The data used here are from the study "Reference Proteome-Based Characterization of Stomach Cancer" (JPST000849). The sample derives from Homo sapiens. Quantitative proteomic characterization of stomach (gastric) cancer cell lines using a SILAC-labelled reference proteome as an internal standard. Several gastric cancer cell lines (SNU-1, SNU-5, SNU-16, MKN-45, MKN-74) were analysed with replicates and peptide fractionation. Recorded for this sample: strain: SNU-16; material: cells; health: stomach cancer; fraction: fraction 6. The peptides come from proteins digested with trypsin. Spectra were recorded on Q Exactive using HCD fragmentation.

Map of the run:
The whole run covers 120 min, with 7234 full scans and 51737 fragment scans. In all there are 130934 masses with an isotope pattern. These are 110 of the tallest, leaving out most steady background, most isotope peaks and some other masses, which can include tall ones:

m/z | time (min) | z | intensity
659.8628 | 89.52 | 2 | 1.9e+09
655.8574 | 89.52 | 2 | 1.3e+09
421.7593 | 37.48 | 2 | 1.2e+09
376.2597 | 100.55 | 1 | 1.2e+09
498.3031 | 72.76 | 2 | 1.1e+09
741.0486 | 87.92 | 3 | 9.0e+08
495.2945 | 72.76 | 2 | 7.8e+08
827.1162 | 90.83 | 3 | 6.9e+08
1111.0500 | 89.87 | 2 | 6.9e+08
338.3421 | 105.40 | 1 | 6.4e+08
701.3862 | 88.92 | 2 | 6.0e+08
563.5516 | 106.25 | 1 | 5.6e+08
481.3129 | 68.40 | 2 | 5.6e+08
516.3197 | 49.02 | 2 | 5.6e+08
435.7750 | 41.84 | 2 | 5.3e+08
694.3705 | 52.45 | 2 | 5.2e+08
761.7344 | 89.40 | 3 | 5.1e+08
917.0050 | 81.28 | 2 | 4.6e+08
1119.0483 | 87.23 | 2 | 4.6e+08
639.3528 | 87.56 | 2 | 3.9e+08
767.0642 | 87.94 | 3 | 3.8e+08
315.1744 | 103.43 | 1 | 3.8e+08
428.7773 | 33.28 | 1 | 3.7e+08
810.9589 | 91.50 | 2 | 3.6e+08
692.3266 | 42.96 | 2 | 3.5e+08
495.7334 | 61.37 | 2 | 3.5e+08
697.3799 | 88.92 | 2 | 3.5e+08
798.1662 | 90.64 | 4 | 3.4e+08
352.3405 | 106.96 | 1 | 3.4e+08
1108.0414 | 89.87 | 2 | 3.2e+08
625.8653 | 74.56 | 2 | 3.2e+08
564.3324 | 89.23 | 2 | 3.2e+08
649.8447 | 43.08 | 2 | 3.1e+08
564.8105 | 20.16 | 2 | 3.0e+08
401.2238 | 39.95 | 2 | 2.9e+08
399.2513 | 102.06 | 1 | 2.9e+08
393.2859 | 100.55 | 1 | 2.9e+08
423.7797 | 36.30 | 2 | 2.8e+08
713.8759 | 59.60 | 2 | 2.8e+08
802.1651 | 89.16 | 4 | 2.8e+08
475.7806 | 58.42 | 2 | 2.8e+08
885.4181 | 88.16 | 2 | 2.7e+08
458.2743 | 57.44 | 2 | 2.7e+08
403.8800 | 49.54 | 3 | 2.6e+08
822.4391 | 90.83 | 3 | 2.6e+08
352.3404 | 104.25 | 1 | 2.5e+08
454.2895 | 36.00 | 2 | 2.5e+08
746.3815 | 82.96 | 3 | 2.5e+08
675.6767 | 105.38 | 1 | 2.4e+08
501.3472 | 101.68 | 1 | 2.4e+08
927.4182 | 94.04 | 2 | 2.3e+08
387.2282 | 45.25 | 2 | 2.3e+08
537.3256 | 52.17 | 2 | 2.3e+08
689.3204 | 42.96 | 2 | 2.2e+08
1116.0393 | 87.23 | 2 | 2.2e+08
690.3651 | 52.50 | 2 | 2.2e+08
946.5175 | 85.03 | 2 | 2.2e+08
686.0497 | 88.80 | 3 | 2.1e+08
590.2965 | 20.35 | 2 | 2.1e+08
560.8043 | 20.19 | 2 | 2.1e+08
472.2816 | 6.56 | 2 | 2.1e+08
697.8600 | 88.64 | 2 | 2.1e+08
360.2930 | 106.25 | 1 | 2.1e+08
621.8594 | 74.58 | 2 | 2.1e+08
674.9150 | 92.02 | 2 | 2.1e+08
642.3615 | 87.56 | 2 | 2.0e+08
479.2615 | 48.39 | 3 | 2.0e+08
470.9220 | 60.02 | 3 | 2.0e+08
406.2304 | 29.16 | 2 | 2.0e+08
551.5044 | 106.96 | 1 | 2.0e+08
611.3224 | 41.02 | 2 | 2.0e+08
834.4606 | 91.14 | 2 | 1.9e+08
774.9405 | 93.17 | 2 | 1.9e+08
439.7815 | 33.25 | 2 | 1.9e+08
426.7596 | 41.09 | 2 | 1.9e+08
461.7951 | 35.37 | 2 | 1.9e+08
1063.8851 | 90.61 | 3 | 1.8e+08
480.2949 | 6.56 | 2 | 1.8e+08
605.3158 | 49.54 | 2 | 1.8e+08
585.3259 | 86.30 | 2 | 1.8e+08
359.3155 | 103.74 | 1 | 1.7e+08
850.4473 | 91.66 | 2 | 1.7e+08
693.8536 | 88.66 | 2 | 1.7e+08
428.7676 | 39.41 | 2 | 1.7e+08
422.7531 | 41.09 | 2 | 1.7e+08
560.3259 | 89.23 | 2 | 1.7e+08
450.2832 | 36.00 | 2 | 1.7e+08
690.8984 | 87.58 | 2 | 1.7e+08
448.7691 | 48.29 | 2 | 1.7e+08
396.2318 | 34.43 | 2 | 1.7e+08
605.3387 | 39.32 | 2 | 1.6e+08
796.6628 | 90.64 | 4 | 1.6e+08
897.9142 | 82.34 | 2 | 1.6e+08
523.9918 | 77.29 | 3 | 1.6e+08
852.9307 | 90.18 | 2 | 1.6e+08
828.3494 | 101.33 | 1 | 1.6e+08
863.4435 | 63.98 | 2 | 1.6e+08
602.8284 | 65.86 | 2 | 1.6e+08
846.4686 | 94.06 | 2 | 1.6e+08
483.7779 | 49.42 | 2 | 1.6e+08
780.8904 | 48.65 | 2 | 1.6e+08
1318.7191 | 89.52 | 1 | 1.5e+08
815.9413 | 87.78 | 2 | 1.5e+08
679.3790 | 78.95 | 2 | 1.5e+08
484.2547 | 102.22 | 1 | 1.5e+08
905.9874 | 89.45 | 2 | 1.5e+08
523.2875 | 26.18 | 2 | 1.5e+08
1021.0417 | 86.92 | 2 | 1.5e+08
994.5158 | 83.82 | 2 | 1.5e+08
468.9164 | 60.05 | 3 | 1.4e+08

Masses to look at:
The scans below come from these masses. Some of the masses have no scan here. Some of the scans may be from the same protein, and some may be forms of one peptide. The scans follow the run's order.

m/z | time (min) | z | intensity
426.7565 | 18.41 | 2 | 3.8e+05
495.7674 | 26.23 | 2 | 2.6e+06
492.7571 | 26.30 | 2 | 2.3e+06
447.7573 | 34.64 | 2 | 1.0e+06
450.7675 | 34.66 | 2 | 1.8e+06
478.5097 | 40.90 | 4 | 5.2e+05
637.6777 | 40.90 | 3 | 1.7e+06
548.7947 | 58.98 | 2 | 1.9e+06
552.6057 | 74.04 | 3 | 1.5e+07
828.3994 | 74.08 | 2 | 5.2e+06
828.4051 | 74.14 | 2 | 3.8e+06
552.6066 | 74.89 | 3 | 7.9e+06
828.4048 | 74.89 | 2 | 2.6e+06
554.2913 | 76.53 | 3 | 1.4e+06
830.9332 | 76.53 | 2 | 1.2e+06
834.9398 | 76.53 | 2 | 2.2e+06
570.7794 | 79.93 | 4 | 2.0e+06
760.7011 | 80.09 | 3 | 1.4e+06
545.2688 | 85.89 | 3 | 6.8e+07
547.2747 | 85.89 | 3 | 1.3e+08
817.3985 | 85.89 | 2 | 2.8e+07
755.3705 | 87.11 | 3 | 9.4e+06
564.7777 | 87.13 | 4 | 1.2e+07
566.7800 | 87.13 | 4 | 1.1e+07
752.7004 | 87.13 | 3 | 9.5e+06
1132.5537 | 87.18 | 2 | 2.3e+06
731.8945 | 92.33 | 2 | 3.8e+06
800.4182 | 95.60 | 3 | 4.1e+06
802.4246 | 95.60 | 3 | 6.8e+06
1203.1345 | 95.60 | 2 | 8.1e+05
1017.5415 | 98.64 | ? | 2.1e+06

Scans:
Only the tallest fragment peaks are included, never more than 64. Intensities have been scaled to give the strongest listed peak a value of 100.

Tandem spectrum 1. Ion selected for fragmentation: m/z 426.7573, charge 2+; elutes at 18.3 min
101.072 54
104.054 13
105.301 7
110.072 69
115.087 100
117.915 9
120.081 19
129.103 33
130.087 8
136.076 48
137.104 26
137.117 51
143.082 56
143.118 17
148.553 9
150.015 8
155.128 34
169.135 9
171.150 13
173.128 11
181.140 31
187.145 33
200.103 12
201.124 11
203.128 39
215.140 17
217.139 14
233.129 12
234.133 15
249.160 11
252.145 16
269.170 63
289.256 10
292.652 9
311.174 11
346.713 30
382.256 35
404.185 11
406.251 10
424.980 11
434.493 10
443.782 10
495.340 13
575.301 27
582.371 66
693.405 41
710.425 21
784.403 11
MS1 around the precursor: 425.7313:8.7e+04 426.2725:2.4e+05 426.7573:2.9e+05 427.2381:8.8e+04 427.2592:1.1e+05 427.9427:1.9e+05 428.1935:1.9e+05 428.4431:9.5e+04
Hits: {"AAQSLLNK(+8)": "confident, 99%"}
Annotated peaks:
101.072 → Imm-Q
115.087 → a2
137.117 → y1-H2O
143.082 → b2
155.128 → y1
252.145 → y2-NH3
269.170 → y2
346.713 → y6-H2O²⁺
382.256 → y3
495.340 → y4
582.371 → y5
693.405 → y6-NH3

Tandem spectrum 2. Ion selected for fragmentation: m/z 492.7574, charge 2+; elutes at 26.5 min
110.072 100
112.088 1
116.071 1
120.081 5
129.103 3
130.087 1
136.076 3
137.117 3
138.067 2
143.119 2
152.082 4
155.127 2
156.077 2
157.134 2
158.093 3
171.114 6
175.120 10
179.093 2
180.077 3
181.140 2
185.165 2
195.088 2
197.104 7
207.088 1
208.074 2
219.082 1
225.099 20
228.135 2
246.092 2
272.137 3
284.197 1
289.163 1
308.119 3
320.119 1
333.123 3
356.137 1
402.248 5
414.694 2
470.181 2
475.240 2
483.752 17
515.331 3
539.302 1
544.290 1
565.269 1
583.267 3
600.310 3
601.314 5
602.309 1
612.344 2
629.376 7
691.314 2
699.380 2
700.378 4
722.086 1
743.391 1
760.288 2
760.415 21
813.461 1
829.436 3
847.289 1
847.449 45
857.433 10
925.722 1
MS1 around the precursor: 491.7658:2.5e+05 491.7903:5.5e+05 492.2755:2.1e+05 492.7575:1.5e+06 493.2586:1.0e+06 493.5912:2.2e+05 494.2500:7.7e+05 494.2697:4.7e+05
Hits: {"HSMNILNR": "confident, 99%"}
Annotated peaks:
110.072 → Imm-H
112.088 → Imm-R-NH3
158.093 → y1-NH3
175.120 → y1
197.104 → a2
207.088 → b2-H2O
219.082 → internal SM
225.099 → b2
228.135 → internal NI
246.092 → internal MN
272.137 → y2-NH3
289.163 → y2
333.123 → internal SMN
356.137 → b3
402.248 → y3
470.181 → b4
483.752 → parent-H2O²⁺
515.331 → y4
583.267 → b5
612.344 → y5-NH3
629.376 → y5
743.391 → y6-NH3
760.415 → y6
829.436 → y7-H2O
847.449 → y7

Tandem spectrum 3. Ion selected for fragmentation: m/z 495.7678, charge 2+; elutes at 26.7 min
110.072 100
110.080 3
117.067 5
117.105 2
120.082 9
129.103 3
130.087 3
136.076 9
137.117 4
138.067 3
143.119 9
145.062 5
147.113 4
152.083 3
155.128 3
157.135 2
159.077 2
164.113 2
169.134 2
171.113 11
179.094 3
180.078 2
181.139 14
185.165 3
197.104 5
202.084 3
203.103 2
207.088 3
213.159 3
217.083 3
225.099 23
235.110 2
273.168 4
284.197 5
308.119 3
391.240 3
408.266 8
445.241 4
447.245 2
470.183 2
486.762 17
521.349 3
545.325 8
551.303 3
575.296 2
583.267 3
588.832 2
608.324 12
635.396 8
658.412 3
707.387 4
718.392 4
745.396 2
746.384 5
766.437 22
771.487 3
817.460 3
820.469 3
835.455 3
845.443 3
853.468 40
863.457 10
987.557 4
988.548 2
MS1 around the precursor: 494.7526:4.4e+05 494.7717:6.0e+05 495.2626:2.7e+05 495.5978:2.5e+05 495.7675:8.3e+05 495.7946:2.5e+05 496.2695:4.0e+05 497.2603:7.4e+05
Compared with scan 2, the neutral mass is about 6.02 Da heavier. The peaks in common include that scan's b2, b4 and b5. Moved by the same mass: that scan's y1 to 181.139, y3 to 408.266, y4 to 521.349, y5 to 635.396, y6 to 766.437.
Hits: {"HSMNILNR(+6)": "confident, 99%"}
Annotated peaks:
110.072 → Imm-H
164.113 → y1-NH3
181.139 → y1
197.104 → a2
207.088 → b2-H2O
225.099 → b2
391.240 → y3-NH3
408.266 → y3
470.183 → b4
486.762 → parent-H2O²⁺
521.349 → y4
583.267 → b5
635.396 → y5
766.437 → y6
835.455 → y7-H2O
853.468 → y7

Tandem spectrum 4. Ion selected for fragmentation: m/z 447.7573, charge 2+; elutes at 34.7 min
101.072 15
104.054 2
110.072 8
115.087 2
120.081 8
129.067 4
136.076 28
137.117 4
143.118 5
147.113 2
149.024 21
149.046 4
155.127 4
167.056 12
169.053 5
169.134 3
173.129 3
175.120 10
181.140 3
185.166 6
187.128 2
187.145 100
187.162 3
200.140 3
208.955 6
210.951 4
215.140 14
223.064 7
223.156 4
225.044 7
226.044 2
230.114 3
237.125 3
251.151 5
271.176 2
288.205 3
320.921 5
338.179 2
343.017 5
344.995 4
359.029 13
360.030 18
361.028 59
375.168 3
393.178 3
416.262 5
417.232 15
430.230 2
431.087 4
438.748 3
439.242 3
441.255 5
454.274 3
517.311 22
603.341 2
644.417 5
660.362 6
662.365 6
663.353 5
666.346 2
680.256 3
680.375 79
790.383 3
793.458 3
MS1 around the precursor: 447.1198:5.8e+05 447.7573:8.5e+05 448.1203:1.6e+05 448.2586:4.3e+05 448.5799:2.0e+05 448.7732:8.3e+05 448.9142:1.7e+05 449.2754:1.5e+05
Hits: {"TLYTQIR": "confident, 99%"}
Annotated peaks:
101.072 → Imm-Q
136.076 → Imm-Y
175.120 → y1
187.145 → a2
215.140 → b2
230.114 → internal TQ
271.176 → y2-NH3
288.205 → y2
375.168 → internal YTQ-H2O
393.178 → internal YTQ
416.262 → y3
438.748 → parent-H2O²⁺
439.242 → parent-NH3²⁺
517.311 → y4
662.365 → y5-H2O
663.353 → y5-NH3
680.375 → y5
793.458 → y6

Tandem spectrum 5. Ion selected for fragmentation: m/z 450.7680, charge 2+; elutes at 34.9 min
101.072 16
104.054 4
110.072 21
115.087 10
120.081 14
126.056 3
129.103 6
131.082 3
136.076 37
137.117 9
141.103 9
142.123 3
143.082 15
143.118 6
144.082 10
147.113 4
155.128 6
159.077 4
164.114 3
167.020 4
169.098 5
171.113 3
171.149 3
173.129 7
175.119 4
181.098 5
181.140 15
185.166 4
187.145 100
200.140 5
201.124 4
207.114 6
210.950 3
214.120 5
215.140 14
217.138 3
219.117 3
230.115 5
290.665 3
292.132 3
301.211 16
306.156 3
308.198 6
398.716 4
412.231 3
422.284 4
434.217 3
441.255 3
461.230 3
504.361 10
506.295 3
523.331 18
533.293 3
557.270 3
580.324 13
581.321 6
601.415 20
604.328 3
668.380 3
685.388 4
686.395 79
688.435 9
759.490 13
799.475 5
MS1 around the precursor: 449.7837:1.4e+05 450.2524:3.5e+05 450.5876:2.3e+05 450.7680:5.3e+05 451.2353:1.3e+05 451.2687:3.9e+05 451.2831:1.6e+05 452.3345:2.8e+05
Against scan 4, this peptide measures about 6.02 Da heavier. The peaks in common include that scan's b2. Moved by the same mass: scan 4's y1 to 181.140, y3 to 422.284, y4 to 523.331, y5 to 686.395, y6 to 799.475.
Hits: {"TLYTQIR(+6)": "confident, 99%"}
Annotated peaks:
101.072 → Imm-Q
136.076 → Imm-Y
164.114 → y1-NH3
181.140 → y1
187.145 → a2
215.140 → b2
230.115 → internal TQ
422.284 → y3
523.331 → y4
668.380 → y5-H2O
686.395 → y5
799.475 → y6

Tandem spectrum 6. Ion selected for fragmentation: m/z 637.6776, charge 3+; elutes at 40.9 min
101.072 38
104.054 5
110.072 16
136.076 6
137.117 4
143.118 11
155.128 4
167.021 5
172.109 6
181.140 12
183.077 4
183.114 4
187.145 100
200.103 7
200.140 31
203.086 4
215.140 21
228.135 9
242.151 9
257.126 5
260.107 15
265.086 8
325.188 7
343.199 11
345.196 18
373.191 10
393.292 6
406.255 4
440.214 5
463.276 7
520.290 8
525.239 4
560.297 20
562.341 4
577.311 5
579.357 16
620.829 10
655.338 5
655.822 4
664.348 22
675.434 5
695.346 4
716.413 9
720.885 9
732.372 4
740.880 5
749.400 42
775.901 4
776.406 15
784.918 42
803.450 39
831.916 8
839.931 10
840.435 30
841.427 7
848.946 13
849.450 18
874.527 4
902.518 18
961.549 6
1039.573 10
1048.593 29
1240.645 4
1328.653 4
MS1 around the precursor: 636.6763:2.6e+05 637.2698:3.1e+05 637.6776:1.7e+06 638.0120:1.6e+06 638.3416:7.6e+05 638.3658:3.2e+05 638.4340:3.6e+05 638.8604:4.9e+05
Hits: {"TLQAGLSSNHVSHGEVLR(+6)": "confident, 99%"}
Annotated peaks:
101.072 → Imm-Q
110.072 → Imm-H
172.109 → internal QA-CO
181.140 → y1
187.145 → a2
200.103 → internal QA
215.140 → b2
242.151 → internal LQ
257.126 → internal QAG
325.188 → b3-H2O
343.199 → b3
393.292 → y3
520.290 → y9²⁺
577.311 → y10²⁺
579.357 → y5
620.829 → y11²⁺
655.338 → y12-H2O²⁺
664.348 → y12²⁺
695.346 → b14²⁺
716.413 → y6
720.885 → y13²⁺
740.880 → y14-NH3²⁺
749.400 → y14²⁺
775.901 → y15-H2O²⁺
776.406 → y15-NH3²⁺
784.918 → y15²⁺
803.450 → y7
839.931 → y16-H2O²⁺
840.435 → y16-NH3²⁺
848.946 → y16²⁺
849.450 → y16²⁺ 13C
902.518 → y8
1039.573 → y9
1240.645 → y11

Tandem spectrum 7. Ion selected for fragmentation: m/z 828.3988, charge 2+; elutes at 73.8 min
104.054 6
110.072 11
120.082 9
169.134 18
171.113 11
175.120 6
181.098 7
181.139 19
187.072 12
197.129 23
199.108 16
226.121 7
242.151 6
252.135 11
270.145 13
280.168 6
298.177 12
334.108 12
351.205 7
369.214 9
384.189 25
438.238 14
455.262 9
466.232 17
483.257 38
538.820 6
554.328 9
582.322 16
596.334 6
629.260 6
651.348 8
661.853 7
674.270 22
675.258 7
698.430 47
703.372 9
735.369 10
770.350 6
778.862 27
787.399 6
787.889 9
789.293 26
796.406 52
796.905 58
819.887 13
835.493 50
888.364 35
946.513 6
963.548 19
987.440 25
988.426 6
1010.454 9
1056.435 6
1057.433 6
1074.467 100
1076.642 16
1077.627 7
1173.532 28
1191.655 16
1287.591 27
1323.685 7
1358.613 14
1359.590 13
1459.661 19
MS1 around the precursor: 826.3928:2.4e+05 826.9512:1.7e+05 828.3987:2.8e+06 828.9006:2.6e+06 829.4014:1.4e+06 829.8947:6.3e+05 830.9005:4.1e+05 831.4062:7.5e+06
Hits: {"GEM(ox)MDLQHGSLFLR(+6)": "fairly confident, 90%"}
Annotated peaks:
104.054 → Imm-M
110.072 → Imm-H
120.082 → Imm-F
181.139 → y1
187.072 → b2
334.108 → b3
538.820 → y9²⁺
596.334 → y10²⁺
629.260 → b6-CH4SO
661.853 → y11²⁺
698.430 → y6
703.372 → y12-CH4SO²⁺
735.369 → y12²⁺
796.406 → parent-CH4SO²⁺
796.905 → parent-CH4SO²⁺ 13C
819.887 → parent-NH3²⁺
835.493 → y7
963.548 → y8
1076.642 → y9
1191.655 → y10

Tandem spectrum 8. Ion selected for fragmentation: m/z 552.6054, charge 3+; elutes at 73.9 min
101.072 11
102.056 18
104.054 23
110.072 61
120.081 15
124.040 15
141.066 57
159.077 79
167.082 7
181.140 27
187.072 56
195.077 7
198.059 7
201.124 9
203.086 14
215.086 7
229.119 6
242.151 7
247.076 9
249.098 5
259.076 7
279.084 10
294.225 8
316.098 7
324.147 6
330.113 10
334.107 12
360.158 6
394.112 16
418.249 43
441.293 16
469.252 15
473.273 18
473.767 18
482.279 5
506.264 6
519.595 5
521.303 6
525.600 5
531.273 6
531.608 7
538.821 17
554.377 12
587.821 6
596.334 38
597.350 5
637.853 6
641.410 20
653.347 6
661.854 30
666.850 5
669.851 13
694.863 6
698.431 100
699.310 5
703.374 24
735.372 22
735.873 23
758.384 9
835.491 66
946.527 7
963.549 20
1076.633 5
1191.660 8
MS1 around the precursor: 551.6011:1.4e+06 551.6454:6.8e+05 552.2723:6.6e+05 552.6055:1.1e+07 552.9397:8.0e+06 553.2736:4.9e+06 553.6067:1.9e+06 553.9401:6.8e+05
Same neutral mass as scan 7, in a different charge state and at about the same time. Recurring here: scan 7's y7, y8, y9, y9²⁺, y10, y10²⁺, y11²⁺ and y12²⁺.
Hits: {"GEM(ox)MDLQHGSLFLR(+6)": "confident, 98%"}
Annotated peaks:
101.072 → Imm-Q
102.056 → Imm-E
104.054 → Imm-M
110.072 → Imm-H
120.081 → Imm-F
159.077 → a2
181.140 → y1
187.072 → b2
201.124 → internal SL
229.119 → internal DL
242.151 → internal LQ
247.076 → internal MD
279.084 → internal M(ox)M
294.225 → y2
316.098 → b3-H2O
334.107 → b3
360.158 → internal MDL
394.112 → internal M(ox)MD
418.249 → y7²⁺
441.293 → y3
473.273 → y8-H2O²⁺
473.767 → y8-NH3²⁺
482.279 → y8²⁺
531.273 → parent-CH4SO³⁺
531.608 → parent-CH4SO³⁺ 13C
538.821 → y9²⁺
554.377 → y4
587.821 → y10-NH3²⁺
596.334 → y10²⁺
641.410 → y5
653.347 → y11-NH3²⁺
661.854 → y11²⁺
698.431 → y6
703.374 → y12-CH4SO²⁺
735.372 → y12²⁺
735.873 → y12²⁺ 13C
835.491 → y7
946.527 → y8-NH3
963.549 → y8
1076.633 → y9
1191.660 → y10

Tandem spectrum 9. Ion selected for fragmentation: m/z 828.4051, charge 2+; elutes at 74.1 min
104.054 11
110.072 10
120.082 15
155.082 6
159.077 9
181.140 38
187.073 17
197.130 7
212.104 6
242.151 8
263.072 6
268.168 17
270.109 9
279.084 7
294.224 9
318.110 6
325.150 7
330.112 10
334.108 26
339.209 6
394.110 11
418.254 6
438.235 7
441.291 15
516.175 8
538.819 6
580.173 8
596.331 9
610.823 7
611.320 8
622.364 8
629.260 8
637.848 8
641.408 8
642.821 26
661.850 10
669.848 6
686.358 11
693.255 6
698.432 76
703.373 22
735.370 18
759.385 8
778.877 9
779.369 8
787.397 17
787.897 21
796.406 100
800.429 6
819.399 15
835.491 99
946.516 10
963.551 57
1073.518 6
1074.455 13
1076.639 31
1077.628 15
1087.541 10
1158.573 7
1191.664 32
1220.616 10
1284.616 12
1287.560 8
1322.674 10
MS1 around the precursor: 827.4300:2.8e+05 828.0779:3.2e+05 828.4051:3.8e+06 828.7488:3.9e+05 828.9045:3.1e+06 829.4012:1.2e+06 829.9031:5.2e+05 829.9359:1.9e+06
Same neutral mass as scan 8, in a different charge state and at about the same time. Shared peaks include that scan's y7²⁺, y8, y9, y9²⁺, y10, y10²⁺, y11²⁺ and y12²⁺.
Hits: {"GEM(ox)MDLQHGSLFLR(+6)": "tentative, 55%", "GEMM(ox)DLQHGSLFLR(+6)": "tentative, 40%"}
The doubt is over which residue is modified.
Annotated peaks for the leading candidate:
104.054 → Imm-M
110.072 → Imm-H
120.082 → Imm-F
159.077 → a2
181.140 → y1
187.073 → b2
242.151 → internal LQ
270.109 → b3-CH4SO
279.084 → internal M(ox)M
294.224 → y2
334.108 → b3
394.110 → internal M(ox)MD
418.254 → y7²⁺
441.291 → y3
516.175 → b5-CH4SO
538.819 → y9²⁺
580.173 → b5
596.331 → y10²⁺
629.260 → b6-CH4SO
641.408 → y5
661.850 → y11²⁺
693.255 → b6
698.432 → y6
703.373 → y12-CH4SO²⁺
735.370 → y12²⁺
796.406 → parent-CH4SO²⁺
819.399 → parent-H2O²⁺
835.491 → y7
946.516 → y8-NH3
963.551 → y8
1076.639 → y9
1191.664 → y10
1322.674 → y11

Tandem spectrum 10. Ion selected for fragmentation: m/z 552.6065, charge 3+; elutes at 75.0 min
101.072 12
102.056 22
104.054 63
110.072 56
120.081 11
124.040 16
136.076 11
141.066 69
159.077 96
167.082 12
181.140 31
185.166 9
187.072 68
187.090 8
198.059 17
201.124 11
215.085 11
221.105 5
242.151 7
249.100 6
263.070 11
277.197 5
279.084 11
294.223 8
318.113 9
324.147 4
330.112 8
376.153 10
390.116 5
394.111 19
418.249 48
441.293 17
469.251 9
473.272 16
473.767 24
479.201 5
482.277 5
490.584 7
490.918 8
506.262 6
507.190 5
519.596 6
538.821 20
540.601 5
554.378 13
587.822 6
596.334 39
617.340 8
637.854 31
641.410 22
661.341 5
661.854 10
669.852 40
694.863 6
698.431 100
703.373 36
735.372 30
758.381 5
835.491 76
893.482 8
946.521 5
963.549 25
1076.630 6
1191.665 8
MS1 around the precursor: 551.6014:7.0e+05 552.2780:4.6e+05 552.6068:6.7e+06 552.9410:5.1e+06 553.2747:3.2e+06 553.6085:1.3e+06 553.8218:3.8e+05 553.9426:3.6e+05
The same precursor as scan 8. A modification may sit on another residue here, which would move the fragments between the two sites. Shared peaks include scan 8's y7²⁺, y8, y8²⁺, y9, y9²⁺, y10, y10²⁺ and y12²⁺.
Hits: {"GEMM(ox)DLQHGSLFLR(+6)": "fairly confident, 95%"}
Annotated peaks:
101.072 → Imm-Q
102.056 → Imm-E
104.054 → Imm-M
110.072 → Imm-H
120.081 → Imm-F
159.077 → a2
181.140 → y1
187.072 → b2
201.124 → internal SL
242.151 → internal LQ
263.070 → internal M(ox)D
277.197 → y2-NH3
279.084 → internal MM(ox)
294.223 → y2
318.113 → b3
376.153 → internal M(ox)DL
394.111 → internal MM(ox)D
418.249 → y7²⁺
441.293 → y3
473.272 → y8-H2O²⁺
473.767 → y8-NH3²⁺
482.277 → y8²⁺
490.584 → y12³⁺
490.918 → y12³⁺ 13C
538.821 → y9²⁺
554.378 → y4
587.822 → y10-NH3²⁺
596.334 → y10²⁺
637.854 → y11-CH4SO²⁺
641.410 → y5
661.341 → y11-NH3²⁺
669.852 → y11²⁺
698.431 → y6
703.373 → y12-CH4SO²⁺
735.372 → y12²⁺
835.491 → y7
946.521 → y8-NH3
963.549 → y8
1076.630 → y9
1191.665 → y10

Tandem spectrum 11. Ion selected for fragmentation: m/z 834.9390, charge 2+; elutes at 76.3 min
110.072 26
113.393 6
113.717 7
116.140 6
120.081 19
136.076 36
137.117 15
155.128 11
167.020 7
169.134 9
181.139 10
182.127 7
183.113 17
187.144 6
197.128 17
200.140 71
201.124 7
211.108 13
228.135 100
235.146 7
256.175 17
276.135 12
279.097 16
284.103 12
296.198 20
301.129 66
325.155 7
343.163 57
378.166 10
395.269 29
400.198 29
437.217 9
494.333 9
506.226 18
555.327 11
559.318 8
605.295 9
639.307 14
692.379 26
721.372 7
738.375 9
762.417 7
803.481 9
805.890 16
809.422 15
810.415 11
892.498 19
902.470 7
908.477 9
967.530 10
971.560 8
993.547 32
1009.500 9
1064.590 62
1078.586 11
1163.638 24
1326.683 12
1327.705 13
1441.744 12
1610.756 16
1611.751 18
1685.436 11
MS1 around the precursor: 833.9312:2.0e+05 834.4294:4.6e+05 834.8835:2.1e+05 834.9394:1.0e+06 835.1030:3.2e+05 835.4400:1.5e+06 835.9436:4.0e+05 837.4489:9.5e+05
Hits: {"NLDYVATSIHEAVTK(+8)": "confident, 99%"}
Annotated peaks:
110.072 → Imm-H
136.076 → Imm-Y
137.117 → y1-H2O
155.128 → y1
183.113 → internal SI-H2O
200.140 → a2
201.124 → internal SI
211.108 → b2-NH3
228.135 → b2
256.175 → y2
279.097 → internal DY
325.155 → b3-H2O
343.163 → b3
378.166 → internal DYV
437.217 → internal HEAV
506.226 → b4
555.327 → y5
605.295 → b5
692.379 → y6
721.372 → y13²⁺
892.498 → y8
993.547 → y9
1064.590 → y10
1163.638 → y11
1441.744 → y13

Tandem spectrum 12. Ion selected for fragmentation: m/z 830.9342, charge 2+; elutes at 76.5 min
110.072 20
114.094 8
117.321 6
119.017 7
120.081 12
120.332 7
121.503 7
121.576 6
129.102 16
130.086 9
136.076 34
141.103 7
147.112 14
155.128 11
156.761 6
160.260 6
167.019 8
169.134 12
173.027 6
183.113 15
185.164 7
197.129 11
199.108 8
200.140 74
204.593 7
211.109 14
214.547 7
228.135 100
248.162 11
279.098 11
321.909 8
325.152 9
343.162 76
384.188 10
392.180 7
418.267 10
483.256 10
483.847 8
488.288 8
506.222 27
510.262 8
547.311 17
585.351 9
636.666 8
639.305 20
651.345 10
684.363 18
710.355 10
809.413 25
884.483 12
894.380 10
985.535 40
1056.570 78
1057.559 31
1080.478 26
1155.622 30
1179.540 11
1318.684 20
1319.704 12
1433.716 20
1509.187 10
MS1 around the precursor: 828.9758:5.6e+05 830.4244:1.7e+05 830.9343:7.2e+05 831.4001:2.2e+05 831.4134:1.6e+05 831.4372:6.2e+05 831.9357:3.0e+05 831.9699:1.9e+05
Relative to scan 11, this peptide measures about 8.01 Da lighter. The peaks in common include scan 11's b2, b3 and b4. Moved by the same mass: scan 11's y2 to 248.162, y5 to 547.311, y6 to 684.363, y8 to 884.483, y9 to 985.535.
Hits: {"NLDYVATSIHEAVTK": "confident, 99%"}
Annotated peaks:
110.072 → Imm-H
129.102 → y1-H2O
130.086 → y1-NH3
136.076 → Imm-Y
147.112 → y1
200.140 → a2
211.109 → b2-NH3
228.135 → b2
248.162 → y2
279.098 → internal DY
325.152 → b3-H2O
343.162 → b3
392.180 → internal LDY
418.267 → y4
506.222 → b4
547.311 → y5
651.345 → y12-NH3²⁺
684.363 → y6
884.483 → y8
985.535 → y9
1056.570 → y10
1155.622 → y11
1318.684 → y12
1433.716 → y13

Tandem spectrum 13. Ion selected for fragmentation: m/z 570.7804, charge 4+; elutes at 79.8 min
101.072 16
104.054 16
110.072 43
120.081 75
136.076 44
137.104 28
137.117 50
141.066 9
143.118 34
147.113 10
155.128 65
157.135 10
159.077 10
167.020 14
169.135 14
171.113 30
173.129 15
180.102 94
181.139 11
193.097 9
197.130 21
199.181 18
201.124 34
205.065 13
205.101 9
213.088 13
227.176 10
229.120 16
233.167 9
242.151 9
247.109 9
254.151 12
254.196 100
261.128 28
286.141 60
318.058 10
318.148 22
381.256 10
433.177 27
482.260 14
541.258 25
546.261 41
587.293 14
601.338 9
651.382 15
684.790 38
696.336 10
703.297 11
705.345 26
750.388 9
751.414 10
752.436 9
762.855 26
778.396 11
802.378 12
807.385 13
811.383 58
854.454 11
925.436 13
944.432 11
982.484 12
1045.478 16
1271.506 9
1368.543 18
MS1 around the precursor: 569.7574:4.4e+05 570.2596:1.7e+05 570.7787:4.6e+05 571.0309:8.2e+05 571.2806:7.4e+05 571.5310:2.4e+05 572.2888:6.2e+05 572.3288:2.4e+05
Hits: {"IM(ox)GLDLPDGGHLTHGYMSDVK(+8)": "confident, 99%"}
Annotated peaks:
104.054 → Imm-M
110.072 → Imm-H
136.076 → Imm-Y
137.117 → y1-H2O
155.128 → y1
197.130 → b2-CH4SO
254.151 → b3-CH4SO
254.196 → y2
261.128 → b2
286.141 → internal GLD
318.148 → b3
433.177 → internal M(ox)GLD
482.260 → b5-CH4SO
541.258 → y15³⁺
546.261 → b5
587.293 → y5
696.336 → y13-H2O²⁺
705.345 → y13²⁺
762.855 → y14²⁺
802.378 → y15-H2O²⁺
807.385 → y7
811.383 → y15²⁺
925.436 → y17²⁺
944.432 → y8

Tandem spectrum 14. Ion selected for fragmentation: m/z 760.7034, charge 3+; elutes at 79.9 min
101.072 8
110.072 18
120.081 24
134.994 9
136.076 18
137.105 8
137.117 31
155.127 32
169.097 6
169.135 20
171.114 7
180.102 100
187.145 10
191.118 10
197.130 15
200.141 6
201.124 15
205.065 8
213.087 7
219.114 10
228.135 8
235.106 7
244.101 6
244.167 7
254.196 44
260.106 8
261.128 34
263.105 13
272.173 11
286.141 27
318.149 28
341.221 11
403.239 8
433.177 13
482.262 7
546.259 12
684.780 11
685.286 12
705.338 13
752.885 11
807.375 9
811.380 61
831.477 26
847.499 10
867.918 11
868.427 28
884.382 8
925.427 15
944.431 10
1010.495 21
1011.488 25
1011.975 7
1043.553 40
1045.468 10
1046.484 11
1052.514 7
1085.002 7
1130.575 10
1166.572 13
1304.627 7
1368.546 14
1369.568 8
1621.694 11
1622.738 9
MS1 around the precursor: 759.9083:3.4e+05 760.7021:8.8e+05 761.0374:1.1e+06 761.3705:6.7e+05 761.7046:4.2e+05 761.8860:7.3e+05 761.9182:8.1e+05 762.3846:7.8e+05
The same neutral mass as scan 13, in a different charge state and at about the same time. Recurring here: that scan's b5, y1, y2, y7, y8, y13²⁺, y15²⁺ and y17²⁺.
Hits: {"IM(ox)GLDLPDGGHLTHGYMSDVK(+8)": "confident, 99%"}
Annotated peaks:
110.072 → Imm-H
136.076 → Imm-Y
137.117 → y1-H2O
155.127 → y1
197.130 → b2-CH4SO
254.196 → y2
261.128 → b2
286.141 → internal GLD
318.149 → b3
433.177 → internal M(ox)GLD
482.262 → b5-CH4SO
546.259 → b5
705.338 → y13²⁺
807.375 → y7
811.380 → y15²⁺
867.918 → y16²⁺
925.427 → y17²⁺
944.431 → y8
1010.495 → y19²⁺
1045.468 → y9

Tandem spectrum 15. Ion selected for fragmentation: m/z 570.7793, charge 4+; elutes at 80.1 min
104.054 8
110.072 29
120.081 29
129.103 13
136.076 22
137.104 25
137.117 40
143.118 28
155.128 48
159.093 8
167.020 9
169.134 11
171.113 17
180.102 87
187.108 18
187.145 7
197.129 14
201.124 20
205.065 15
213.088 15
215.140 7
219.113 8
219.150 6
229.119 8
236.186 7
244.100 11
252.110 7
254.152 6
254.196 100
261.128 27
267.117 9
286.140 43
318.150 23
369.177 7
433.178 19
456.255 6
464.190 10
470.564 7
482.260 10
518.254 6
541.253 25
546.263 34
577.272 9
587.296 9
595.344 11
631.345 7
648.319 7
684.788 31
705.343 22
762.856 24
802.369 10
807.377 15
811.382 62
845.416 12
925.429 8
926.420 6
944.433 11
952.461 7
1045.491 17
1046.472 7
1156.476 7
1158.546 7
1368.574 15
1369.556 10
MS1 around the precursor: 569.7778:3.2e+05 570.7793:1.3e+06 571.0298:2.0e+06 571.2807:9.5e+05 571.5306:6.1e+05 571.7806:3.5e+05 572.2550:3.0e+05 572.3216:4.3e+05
Same neutral mass as scan 14, in a different charge state and at about the same time. Recurring here: scan 14's y1, y2, y7, y8, y9, y13²⁺, y15²⁺ and y17²⁺.
Hits: {"IM(ox)GLDLPDGGHLTHGYMSDVK(+8)": "confident, 99%"}
Annotated peaks:
104.054 → Imm-M
110.072 → Imm-H
136.076 → Imm-Y
137.117 → y1-H2O
143.118 → internal GL-CO
155.128 → y1
171.113 → internal GL
187.145 → internal LT-CO
197.129 → b2-CH4SO
201.124 → internal LD-CO
205.065 → internal M(ox)G
213.088 → internal PD
215.140 → internal LT
229.119 → internal LD
236.186 → y2-H2O
252.110 → internal GGH
254.152 → b3-CH4SO
254.196 → y2
261.128 → b2
286.140 → internal GLD
318.150 → b3
433.178 → internal M(ox)GLD
456.255 → y4
464.190 → internal PDGGH
470.564 → y13³⁺
482.260 → b5-CH4SO
541.253 → y15³⁺
546.263 → b5
577.272 → internal PDGGHL
587.296 → y5
595.344 → b6-CH4SO
648.319 → y11²⁺
705.343 → y13²⁺
762.856 → y14²⁺
802.369 → y15-H2O²⁺
807.377 → y7
811.382 → y15²⁺
925.429 → y17²⁺
926.420 → y8-H2O
944.433 → y8
1045.491 → y9

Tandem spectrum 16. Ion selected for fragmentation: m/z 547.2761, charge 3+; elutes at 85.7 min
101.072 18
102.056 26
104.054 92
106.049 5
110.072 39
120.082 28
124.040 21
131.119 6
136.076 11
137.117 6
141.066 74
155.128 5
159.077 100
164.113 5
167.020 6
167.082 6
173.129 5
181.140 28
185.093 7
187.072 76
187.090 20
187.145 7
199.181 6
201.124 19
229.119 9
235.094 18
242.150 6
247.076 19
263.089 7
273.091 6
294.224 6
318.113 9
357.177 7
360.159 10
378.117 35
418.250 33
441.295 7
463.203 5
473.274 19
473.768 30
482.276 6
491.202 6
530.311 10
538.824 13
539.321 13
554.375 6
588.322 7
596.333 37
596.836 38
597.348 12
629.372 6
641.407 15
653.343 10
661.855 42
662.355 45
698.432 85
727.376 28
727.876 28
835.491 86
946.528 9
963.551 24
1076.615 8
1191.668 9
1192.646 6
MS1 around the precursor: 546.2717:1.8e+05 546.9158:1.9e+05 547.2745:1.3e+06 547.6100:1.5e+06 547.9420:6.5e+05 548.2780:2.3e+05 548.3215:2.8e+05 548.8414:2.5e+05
Compared with scan 7, the neutral mass is about 15.98 Da lighter. Recurring here: scan 7's y1, y6, y7, y8, y9²⁺, y10, y10²⁺ and y11²⁺. Moved by the same mass, divided by the ion's charge: that scan's y12²⁺ to 727.376.
Hits: {"GEMMDLQHGSLFLR(+6)": "confident, 99%"}
Annotated peaks:
101.072 → Imm-Q
102.056 → Imm-E
104.054 → Imm-M
110.072 → Imm-H
120.082 → Imm-F
159.077 → a2
164.113 → y1-NH3
173.129 → internal SL-CO
181.140 → y1
187.072 → b2
201.124 → internal SL
229.119 → internal DL
235.094 → internal MM-CO
242.150 → internal LQ
247.076 → internal MD
263.089 → internal MM
294.224 → y2
318.113 → b3
357.177 → internal DLQ
360.159 → internal MDL
378.117 → internal MMD
418.250 → y7²⁺
441.295 → y3
473.274 → y8-H2O²⁺
473.768 → y8-NH3²⁺
482.276 → y8²⁺
491.202 → b9-H2O²⁺
530.311 → y9-NH3²⁺
538.824 → y9²⁺
539.321 → y9²⁺ 13C
554.375 → y4
596.333 → y10²⁺
596.836 → y10²⁺ 13C
641.407 → y5
653.343 → y11-NH3²⁺
661.855 → y11²⁺
662.355 → y11²⁺ 13C
698.432 → y6
727.376 → y12²⁺
727.876 → y12²⁺ 13C
835.491 → y7
946.528 → y8-NH3
963.551 → y8
1191.668 → y10

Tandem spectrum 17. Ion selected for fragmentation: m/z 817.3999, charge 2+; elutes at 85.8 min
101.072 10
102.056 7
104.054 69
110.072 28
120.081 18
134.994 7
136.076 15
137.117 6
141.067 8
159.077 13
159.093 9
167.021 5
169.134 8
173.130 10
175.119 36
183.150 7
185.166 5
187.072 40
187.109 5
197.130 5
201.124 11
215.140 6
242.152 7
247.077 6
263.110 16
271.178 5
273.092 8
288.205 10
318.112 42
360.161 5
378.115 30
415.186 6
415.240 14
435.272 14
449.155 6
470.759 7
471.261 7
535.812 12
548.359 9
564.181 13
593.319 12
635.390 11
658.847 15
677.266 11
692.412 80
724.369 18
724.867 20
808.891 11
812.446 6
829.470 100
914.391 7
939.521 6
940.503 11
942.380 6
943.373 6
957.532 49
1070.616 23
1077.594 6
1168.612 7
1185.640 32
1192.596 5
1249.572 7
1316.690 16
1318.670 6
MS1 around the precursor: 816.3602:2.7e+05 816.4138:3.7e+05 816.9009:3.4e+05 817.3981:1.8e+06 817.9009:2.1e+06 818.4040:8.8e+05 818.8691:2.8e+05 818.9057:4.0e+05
Compared with scan 16, the neutral mass is about 6.02 Da lighter. Shared peaks include scan 16's b2 and b3. Moved by the same mass: scan 16's y1 to 175.119, y2 to 288.205, y3 to 435.272, y4 to 548.359, y5 to 635.390.
Hits: {"GEMMDLQHGSLFLR": "confident, 99%"}
Annotated peaks:
101.072 → Imm-Q
102.056 → Imm-E
104.054 → Imm-M
110.072 → Imm-H
120.081 → Imm-F
159.077 → a2
173.130 → internal SL-CO
175.119 → y1
187.072 → b2
201.124 → internal SL
242.152 → internal LQ
247.077 → internal MD
271.178 → y2-NH3
288.205 → y2
318.112 → b3
360.161 → internal MDL
378.115 → internal MMD
415.240 → y7²⁺
435.272 → y3
449.155 → b4
470.759 → y8-NH3²⁺
471.261 → y8-NH3²⁺ 13C
535.812 → y9²⁺
548.359 → y4
564.181 → b5
593.319 → y10²⁺
635.390 → y5
658.847 → y11²⁺
677.266 → b6
692.412 → y6
724.369 → y12²⁺
724.867 → y12²⁺ 13C
808.891 → parent-NH3²⁺
812.446 → y7-NH3
829.470 → y7
914.391 → a8
939.521 → y8-H2O
940.503 → y8-NH3
942.380 → b8
957.532 → y8
1070.616 → y9
1168.612 → y10-NH3
1185.640 → y10
1316.690 → y11

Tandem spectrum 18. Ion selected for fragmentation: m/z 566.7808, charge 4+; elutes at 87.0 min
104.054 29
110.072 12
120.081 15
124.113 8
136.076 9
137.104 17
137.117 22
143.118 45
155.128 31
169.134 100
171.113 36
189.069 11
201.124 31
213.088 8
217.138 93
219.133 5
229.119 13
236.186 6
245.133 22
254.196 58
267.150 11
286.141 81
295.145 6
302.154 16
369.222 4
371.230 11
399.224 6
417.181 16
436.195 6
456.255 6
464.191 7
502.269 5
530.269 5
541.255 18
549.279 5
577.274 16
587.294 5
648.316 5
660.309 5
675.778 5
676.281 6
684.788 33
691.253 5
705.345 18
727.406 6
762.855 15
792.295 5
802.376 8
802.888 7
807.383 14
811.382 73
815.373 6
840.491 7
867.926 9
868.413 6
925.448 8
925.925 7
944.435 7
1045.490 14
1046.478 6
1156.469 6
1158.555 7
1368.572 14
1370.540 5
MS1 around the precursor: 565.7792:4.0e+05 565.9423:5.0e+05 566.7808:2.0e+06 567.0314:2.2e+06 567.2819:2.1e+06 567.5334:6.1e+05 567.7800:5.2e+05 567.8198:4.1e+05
Compared with scan 15, the neutral mass is about 15.99 Da lighter. The peaks in common include scan 15's y8, y9, y11²⁺, y13²⁺, y14²⁺, y15²⁺, y15³⁺ and y17²⁺. Shifted by that mass: scan 15's b2 to 245.133, b3 to 302.154, b5 to 530.269.
Hits: {"IMGLDLPDGGHLTHGYMSDVK(+8)": "confident, 99%"}
Annotated peaks:
104.054 → Imm-M
110.072 → Imm-H
136.076 → Imm-Y
137.117 → y1-H2O
143.118 → internal GL-CO
155.128 → y1
171.113 → internal GL
189.069 → internal MG
201.124 → internal LD-CO
213.088 → internal PD
217.138 → a2
229.119 → internal LD
236.186 → y2-H2O
245.133 → b2
254.196 → y2
286.141 → internal GLD
302.154 → b3
369.222 → y3
399.224 → internal GLDL
417.181 → internal MGLD
456.255 → y4
464.191 → internal PDGGH
502.269 → a5
530.269 → b5
541.255 → y15³⁺
577.274 → internal PDGGHL
587.294 → y5
648.316 → y11²⁺
705.345 → y13²⁺
762.855 → y14²⁺
802.376 → y15-H2O²⁺
807.383 → y7
811.382 → y15²⁺
867.926 → y16²⁺
925.448 → y17²⁺
944.435 → y8
1045.490 → y9
1046.478 → b20-H2O²⁺
1158.555 → y10

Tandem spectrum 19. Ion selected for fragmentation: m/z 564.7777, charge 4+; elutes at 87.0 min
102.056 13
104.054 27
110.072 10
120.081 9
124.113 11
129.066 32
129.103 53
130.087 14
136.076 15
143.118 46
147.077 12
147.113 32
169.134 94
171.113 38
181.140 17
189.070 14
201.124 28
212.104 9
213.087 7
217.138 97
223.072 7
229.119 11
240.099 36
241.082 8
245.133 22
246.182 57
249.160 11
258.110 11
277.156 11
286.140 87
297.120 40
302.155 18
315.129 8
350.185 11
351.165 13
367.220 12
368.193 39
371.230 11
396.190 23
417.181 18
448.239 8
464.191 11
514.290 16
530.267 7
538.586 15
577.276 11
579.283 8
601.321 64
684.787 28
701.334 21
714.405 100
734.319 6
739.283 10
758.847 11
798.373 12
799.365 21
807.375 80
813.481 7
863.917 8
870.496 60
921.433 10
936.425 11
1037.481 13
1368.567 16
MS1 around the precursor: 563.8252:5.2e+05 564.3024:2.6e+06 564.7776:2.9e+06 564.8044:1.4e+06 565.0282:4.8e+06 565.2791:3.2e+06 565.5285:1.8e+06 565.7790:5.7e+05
Compared with scan 18, this peptide measures about 8.01 Da lighter. Recurring here: scan 18's b2, b3 and b5. Moved by the same mass: that scan's y1 to 147.113, y2 to 246.182, y4 to 448.239, y5 to 579.283, y7 to 799.365.
Hits: {"IMGLDLPDGGHLTHGYMSDVK": "confident, 99%"}
Annotated peaks:
104.054 → Imm-M
110.072 → Imm-H
129.103 → y1-H2O
130.087 → y1-NH3
136.076 → Imm-Y
147.113 → y1
217.138 → a2
245.133 → b2
246.182 → y2
286.140 → internal GLD
302.155 → b3
417.181 → internal MGLD
448.239 → y4
464.191 → internal PDGGH
530.267 → b5
538.586 → y15³⁺
577.276 → internal PDGGHL
579.283 → y5
701.334 → y13²⁺
758.847 → y14²⁺
798.373 → y15-H2O²⁺
799.365 → y7
807.375 → y15²⁺
863.917 → y16²⁺
921.433 → y17²⁺
936.425 → y8
1037.481 → y9

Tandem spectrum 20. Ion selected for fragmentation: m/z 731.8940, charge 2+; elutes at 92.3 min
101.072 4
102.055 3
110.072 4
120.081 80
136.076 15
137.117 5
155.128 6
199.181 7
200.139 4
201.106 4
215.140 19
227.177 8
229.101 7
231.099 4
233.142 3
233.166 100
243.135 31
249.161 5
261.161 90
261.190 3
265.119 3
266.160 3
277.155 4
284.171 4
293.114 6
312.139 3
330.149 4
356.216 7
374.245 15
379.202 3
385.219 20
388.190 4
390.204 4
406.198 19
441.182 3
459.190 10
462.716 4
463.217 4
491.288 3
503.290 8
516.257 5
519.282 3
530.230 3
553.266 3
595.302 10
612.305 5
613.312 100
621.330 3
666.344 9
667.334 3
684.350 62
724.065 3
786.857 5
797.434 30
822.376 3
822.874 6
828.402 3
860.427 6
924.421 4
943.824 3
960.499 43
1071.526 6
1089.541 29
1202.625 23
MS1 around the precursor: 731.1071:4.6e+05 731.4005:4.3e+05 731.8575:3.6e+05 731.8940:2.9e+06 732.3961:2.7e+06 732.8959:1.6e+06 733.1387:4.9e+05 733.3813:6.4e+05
Hits: {"FLLEYIAPMTEK(+8)": "confident, 99%"}
Annotated peaks:
102.055 → Imm-E
120.081 → Imm-F
136.076 → Imm-Y
137.117 → y1-H2O
155.128 → y1
199.181 → internal LL-CO
201.106 → internal PM-CO
215.140 → internal LE-CO
227.177 → internal LL
229.101 → internal PM
231.099 → internal TE
233.166 → a2
243.135 → internal LE
249.161 → internal YI-CO
261.161 → b2
265.119 → internal EY-CO
266.160 → y2-H2O
277.155 → internal YI
284.171 → y2
293.114 → internal EY
312.139 → internal PMT-H2O
330.149 → internal PMT
374.245 → b3
385.219 → y3
388.190 → internal LEY-H2O
406.198 → internal LEY
459.190 → internal PMTE
503.290 → b4
516.257 → y4
519.282 → internal LLEY
595.302 → y5-H2O
613.312 → y5
684.350 → y6
797.434 → y7
960.499 → y8
1071.526 → y9-H2O
1089.541 → y9
1202.625 → y10

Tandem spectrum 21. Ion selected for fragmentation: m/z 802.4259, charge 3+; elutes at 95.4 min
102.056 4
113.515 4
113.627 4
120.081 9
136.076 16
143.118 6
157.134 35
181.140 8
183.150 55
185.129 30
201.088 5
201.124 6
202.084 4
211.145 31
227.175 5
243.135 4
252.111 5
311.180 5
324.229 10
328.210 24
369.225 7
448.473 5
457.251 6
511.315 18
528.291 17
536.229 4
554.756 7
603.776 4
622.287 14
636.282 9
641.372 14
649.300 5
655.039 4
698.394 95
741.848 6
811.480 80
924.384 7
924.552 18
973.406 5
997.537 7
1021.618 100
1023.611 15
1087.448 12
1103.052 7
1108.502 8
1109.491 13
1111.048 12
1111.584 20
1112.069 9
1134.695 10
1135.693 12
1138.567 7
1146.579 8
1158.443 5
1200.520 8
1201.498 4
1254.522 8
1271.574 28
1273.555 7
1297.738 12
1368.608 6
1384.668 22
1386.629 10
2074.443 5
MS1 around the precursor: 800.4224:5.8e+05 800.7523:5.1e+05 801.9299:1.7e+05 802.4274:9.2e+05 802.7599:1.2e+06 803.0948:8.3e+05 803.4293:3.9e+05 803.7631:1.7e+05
Hits: {"IANDNSLNHEYLPILGLAEFR(+6)": "confident, 99%"}
Annotated peaks:
102.056 → Imm-E
120.081 → Imm-F
136.076 → Imm-Y
157.134 → a2
181.140 → y1
183.150 → internal LP-CO
185.129 → b2
201.088 → internal AE
201.124 → internal SL
202.084 → internal NS
211.145 → internal LP
227.175 → internal IL
252.111 → internal NH
311.180 → y2-NH3
324.229 → internal LPI
328.210 → y2
457.251 → y3
511.315 → y9²⁺
528.291 → y4
554.756 → b10²⁺
636.282 → b11²⁺
641.372 → y5
698.394 → y6
811.480 → y7
924.552 → y8
1021.618 → y9
1108.502 → b10
1134.695 → y10
1135.693 → y10 13C
1146.579 → y20²⁺
1254.522 → b11-NH3
1271.574 → b11
1297.738 → y11
1384.668 → b12

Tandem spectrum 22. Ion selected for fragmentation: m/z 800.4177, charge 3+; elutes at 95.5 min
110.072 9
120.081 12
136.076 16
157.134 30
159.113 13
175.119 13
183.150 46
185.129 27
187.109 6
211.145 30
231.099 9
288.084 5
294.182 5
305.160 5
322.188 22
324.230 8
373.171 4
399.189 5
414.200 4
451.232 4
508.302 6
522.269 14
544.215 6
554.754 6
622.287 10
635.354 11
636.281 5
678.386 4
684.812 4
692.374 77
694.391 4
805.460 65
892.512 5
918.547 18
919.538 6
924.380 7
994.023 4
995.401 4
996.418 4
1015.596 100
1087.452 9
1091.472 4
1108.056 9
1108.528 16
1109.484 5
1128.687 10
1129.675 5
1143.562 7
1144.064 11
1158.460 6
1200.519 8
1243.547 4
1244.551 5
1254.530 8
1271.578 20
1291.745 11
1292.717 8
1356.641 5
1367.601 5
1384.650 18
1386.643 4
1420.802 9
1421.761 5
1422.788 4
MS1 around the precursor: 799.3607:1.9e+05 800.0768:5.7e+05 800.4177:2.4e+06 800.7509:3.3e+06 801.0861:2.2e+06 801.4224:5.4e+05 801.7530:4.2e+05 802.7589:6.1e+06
Against scan 21, this peptide measures about 6.02 Da lighter. Recurring here: scan 21's b2, b10²⁺, b11 and b12. Shifted by that mass: scan 21's y1 to 175.119, y2 to 322.188, y3 to 451.232, y4 to 522.269, y5 to 635.354.
Hits: {"IANDNSLNHEYLPILGLAEFR": "confident, 99%"}
Annotated peaks:
110.072 → Imm-H
120.081 → Imm-F
136.076 → Imm-Y
157.134 → a2
175.119 → y1
183.150 → internal LP-CO
185.129 → b2
211.145 → internal LP
305.160 → y2-NH3
322.188 → y2
324.230 → internal LPI
414.200 → b4
451.232 → y3
508.302 → y9²⁺
522.269 → y4
544.215 → internal NHEY
554.754 → b10²⁺
635.354 → y5
692.374 → y6
805.460 → y7
918.547 → y8
1015.596 → y9
1091.472 → b10-NH3
1108.056 → y19²⁺
1128.687 → y10
1271.578 → b11
1291.745 → y11
1384.650 → b12

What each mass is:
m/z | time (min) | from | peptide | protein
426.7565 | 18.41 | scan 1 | AAQSLLNK(+8) | DDX19A (or a close relative)
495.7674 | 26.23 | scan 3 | HSMNILNR(+6) | DDX19A (or a close relative)
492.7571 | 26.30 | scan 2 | HSMNILNR | DDX19A (or a close relative)
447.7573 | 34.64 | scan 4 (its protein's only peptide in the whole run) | TLYTQIR | GPS1 (rests on one peptide)
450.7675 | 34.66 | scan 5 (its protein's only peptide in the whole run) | TLYTQIR(+6) | GPS1 (rests on one peptide)
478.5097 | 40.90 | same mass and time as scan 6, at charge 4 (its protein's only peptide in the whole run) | TLQAGLSSNHVSHGEVLR(+6) | ELP1 (rests on one peptide)
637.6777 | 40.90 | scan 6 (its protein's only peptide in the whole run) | TLQAGLSSNHVSHGEVLR(+6) | ELP1 (rests on one peptide)
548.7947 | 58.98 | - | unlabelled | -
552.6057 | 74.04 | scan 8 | GEM(ox)MDLQHGSLFLR(+6) | LDHA
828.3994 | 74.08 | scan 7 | GEM(ox)MDLQHGSLFLR(+6) | LDHA
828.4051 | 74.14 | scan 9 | GEM(ox)MDLQHGSLFLR(+6) (site uncertain) | LDHA
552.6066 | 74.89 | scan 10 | GEMM(ox)DLQHGSLFLR(+6) | LDHA
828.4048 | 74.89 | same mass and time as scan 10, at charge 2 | GEMM(ox)DLQHGSLFLR(+6) | LDHA
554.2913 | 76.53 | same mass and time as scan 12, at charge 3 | NLDYVATSIHEAVTK | GOT1
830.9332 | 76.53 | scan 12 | NLDYVATSIHEAVTK | GOT1
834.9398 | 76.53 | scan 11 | NLDYVATSIHEAVTK(+8) | GOT1
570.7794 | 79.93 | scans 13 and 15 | IM(ox)GLDLPDGGHLTHGYMSDVK(+8) | SHMT2
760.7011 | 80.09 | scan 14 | IM(ox)GLDLPDGGHLTHGYMSDVK(+8) | SHMT2
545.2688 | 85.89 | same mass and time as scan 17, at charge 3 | GEMMDLQHGSLFLR | LDHA
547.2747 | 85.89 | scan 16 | GEMMDLQHGSLFLR(+6) | LDHA
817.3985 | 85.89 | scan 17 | GEMMDLQHGSLFLR | LDHA
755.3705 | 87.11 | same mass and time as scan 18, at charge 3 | IMGLDLPDGGHLTHGYMSDVK(+8) | SHMT2
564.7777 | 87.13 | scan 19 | IMGLDLPDGGHLTHGYMSDVK | SHMT2
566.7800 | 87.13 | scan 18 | IMGLDLPDGGHLTHGYMSDVK(+8) | SHMT2
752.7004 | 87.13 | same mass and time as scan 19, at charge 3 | IMGLDLPDGGHLTHGYMSDVK | SHMT2
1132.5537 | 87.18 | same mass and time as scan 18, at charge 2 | IMGLDLPDGGHLTHGYMSDVK(+8) | SHMT2
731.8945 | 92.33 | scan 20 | FLLEYIAPMTEK(+8) | PLOD1
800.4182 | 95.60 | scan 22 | IANDNSLNHEYLPILGLAEFR | GOT1
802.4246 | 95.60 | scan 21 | IANDNSLNHEYLPILGLAEFR(+6) | GOT1
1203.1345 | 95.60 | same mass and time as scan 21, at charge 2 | IANDNSLNHEYLPILGLAEFR(+6) | GOT1
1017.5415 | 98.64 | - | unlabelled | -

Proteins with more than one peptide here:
- Scans 1, 2 and 3: 2 peptides of ATP-dependent RNA helicase DDX19A (DDX19A, Q9NUU7). These scans cover residues 56-63 and 446-453 of its 478 residues. Each could also come from a close relative.
- Scans 11, 12, 21 and 22: 2 peptides of Aspartate aminotransferase, cytoplasmic (GOT1, P17174). These scans cover residues 61-81 and 397-411 of its 413 residues.